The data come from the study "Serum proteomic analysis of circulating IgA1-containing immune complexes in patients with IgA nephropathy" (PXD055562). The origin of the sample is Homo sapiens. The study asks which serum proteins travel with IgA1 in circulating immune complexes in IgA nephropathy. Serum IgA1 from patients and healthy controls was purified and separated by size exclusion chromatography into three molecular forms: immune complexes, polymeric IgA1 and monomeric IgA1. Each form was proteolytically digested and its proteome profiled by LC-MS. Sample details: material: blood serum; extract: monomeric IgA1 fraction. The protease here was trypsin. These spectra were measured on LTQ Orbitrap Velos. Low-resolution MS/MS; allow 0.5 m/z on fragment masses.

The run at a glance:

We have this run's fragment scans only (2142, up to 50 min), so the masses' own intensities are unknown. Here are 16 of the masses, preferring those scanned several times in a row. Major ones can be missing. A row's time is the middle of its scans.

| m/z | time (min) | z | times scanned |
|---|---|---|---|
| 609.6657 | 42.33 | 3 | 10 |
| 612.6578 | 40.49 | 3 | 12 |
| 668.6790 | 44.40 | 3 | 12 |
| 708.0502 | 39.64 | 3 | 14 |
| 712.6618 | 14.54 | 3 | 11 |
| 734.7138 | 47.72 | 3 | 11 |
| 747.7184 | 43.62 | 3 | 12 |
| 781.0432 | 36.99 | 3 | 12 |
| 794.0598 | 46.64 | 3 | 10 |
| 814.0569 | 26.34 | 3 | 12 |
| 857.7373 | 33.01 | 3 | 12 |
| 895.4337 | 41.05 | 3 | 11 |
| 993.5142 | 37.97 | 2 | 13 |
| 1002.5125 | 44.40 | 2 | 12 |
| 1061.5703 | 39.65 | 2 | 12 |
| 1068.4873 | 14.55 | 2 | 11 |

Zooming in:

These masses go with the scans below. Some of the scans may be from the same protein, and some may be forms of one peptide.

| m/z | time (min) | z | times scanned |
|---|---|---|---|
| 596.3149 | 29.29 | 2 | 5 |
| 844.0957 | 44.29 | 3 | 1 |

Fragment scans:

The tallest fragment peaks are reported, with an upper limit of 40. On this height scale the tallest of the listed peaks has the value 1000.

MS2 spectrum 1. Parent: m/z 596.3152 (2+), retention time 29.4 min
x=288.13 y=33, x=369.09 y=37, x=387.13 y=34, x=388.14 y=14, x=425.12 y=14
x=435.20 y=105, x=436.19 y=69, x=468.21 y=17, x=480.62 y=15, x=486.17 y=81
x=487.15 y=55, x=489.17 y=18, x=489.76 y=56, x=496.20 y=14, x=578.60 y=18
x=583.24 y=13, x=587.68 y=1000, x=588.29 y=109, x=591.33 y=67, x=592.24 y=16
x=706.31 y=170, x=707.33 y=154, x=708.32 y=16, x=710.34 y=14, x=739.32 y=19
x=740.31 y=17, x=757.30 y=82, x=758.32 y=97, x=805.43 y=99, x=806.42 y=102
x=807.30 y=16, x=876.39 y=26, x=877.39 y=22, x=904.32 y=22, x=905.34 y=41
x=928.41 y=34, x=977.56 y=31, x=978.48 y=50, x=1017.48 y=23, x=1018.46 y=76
Explained peaks: 435.20 (y4+) | 591.33 (y5+ +R) | 805.43 (y7+ +TL) | 876.39 (y8+ +A) | 977.56 (y9+ +T) | 489.76 (y9++) | 387.13 (b4+) | 757.30 (b7+ +TLR) | 369.09 (b4-H2O+) | 288.13 (a3+) | 587.68 (p-H2O++) | 588.29 (p-NH3++) | 592.24 (y5+ isotope)
Proposed peptide: VDTATLRSELS
Confidence in the match: almost certain, 99%
Protein: Nesprin-1 (SYNE1, Q8NF91)

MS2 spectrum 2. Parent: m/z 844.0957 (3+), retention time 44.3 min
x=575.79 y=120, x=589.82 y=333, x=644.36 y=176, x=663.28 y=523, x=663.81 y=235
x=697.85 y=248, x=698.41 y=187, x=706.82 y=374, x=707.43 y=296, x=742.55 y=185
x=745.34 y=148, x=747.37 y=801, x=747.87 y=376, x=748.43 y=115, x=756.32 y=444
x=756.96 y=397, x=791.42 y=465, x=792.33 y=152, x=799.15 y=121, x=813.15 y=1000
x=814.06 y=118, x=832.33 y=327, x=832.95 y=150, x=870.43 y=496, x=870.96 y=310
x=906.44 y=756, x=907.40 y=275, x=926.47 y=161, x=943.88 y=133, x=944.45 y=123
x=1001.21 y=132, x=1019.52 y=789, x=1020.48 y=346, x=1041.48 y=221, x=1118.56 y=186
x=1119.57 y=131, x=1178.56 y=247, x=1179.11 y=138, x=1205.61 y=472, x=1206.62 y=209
Explained peaks: 644.36 (y5+) | 791.42 (y6+ +F) | 906.44 (y7+ +D) | 1019.52 (y8+ +I) | 1118.56 (y9+ +V) | 1205.61 (y10+ +S) | 745.34 (y12++ +HF) | 926.47 (b8+) | 1041.48 (b9+ +D) | 589.82 (b10++ +H) | 663.28 (b11++ +F) | 706.82 (b12++ +S) | 756.32 (b13++ +V) | 813.15 (b14++ +I) | 870.43 (b15++ +D) | 943.88 (b16++ +F) | 1001.21 (b17++ +N) | 697.85 (b12-H2O++) | 747.37 (b13-H2O++) | 1178.56 (b10+ or b20++) | 792.33 (y6+ isotope) | 907.40 (y7+ isotope) | 1020.48 (y8+ isotope) | 1119.57 (y9+ isotope) | 1206.62 (y10+ isotope)
Proposed peptide: ILDDLRAEDHFSVIDFNQNIR
Confidence in the match: almost certain, 99%
Protein: Inter-alpha-trypsin inhibitor heavy chain H2 (ITIH2, P19823)

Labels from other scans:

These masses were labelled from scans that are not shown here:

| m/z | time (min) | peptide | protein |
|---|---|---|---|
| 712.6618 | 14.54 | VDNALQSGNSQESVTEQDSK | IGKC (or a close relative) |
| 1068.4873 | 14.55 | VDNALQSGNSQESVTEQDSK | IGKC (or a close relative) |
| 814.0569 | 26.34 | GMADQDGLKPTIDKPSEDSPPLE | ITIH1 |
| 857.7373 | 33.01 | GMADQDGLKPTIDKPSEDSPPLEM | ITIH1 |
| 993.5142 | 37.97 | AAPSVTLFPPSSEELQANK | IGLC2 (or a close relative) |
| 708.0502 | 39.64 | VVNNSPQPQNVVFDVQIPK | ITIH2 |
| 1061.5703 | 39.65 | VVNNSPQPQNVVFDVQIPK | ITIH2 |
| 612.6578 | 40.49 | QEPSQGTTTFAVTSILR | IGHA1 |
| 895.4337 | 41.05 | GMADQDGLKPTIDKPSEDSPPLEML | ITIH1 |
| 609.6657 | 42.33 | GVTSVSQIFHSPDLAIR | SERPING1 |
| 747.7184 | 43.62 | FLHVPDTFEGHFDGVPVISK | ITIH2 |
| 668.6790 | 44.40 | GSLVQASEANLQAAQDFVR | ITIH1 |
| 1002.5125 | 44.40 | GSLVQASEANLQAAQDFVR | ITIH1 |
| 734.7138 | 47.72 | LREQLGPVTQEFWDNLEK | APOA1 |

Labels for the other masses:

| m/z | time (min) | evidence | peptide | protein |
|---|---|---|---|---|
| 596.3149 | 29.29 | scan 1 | VDTATLRSELS | SYNE1 |
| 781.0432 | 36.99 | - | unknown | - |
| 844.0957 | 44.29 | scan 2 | ILDDLRAEDHFSVIDFNQNIR | ITIH2 |
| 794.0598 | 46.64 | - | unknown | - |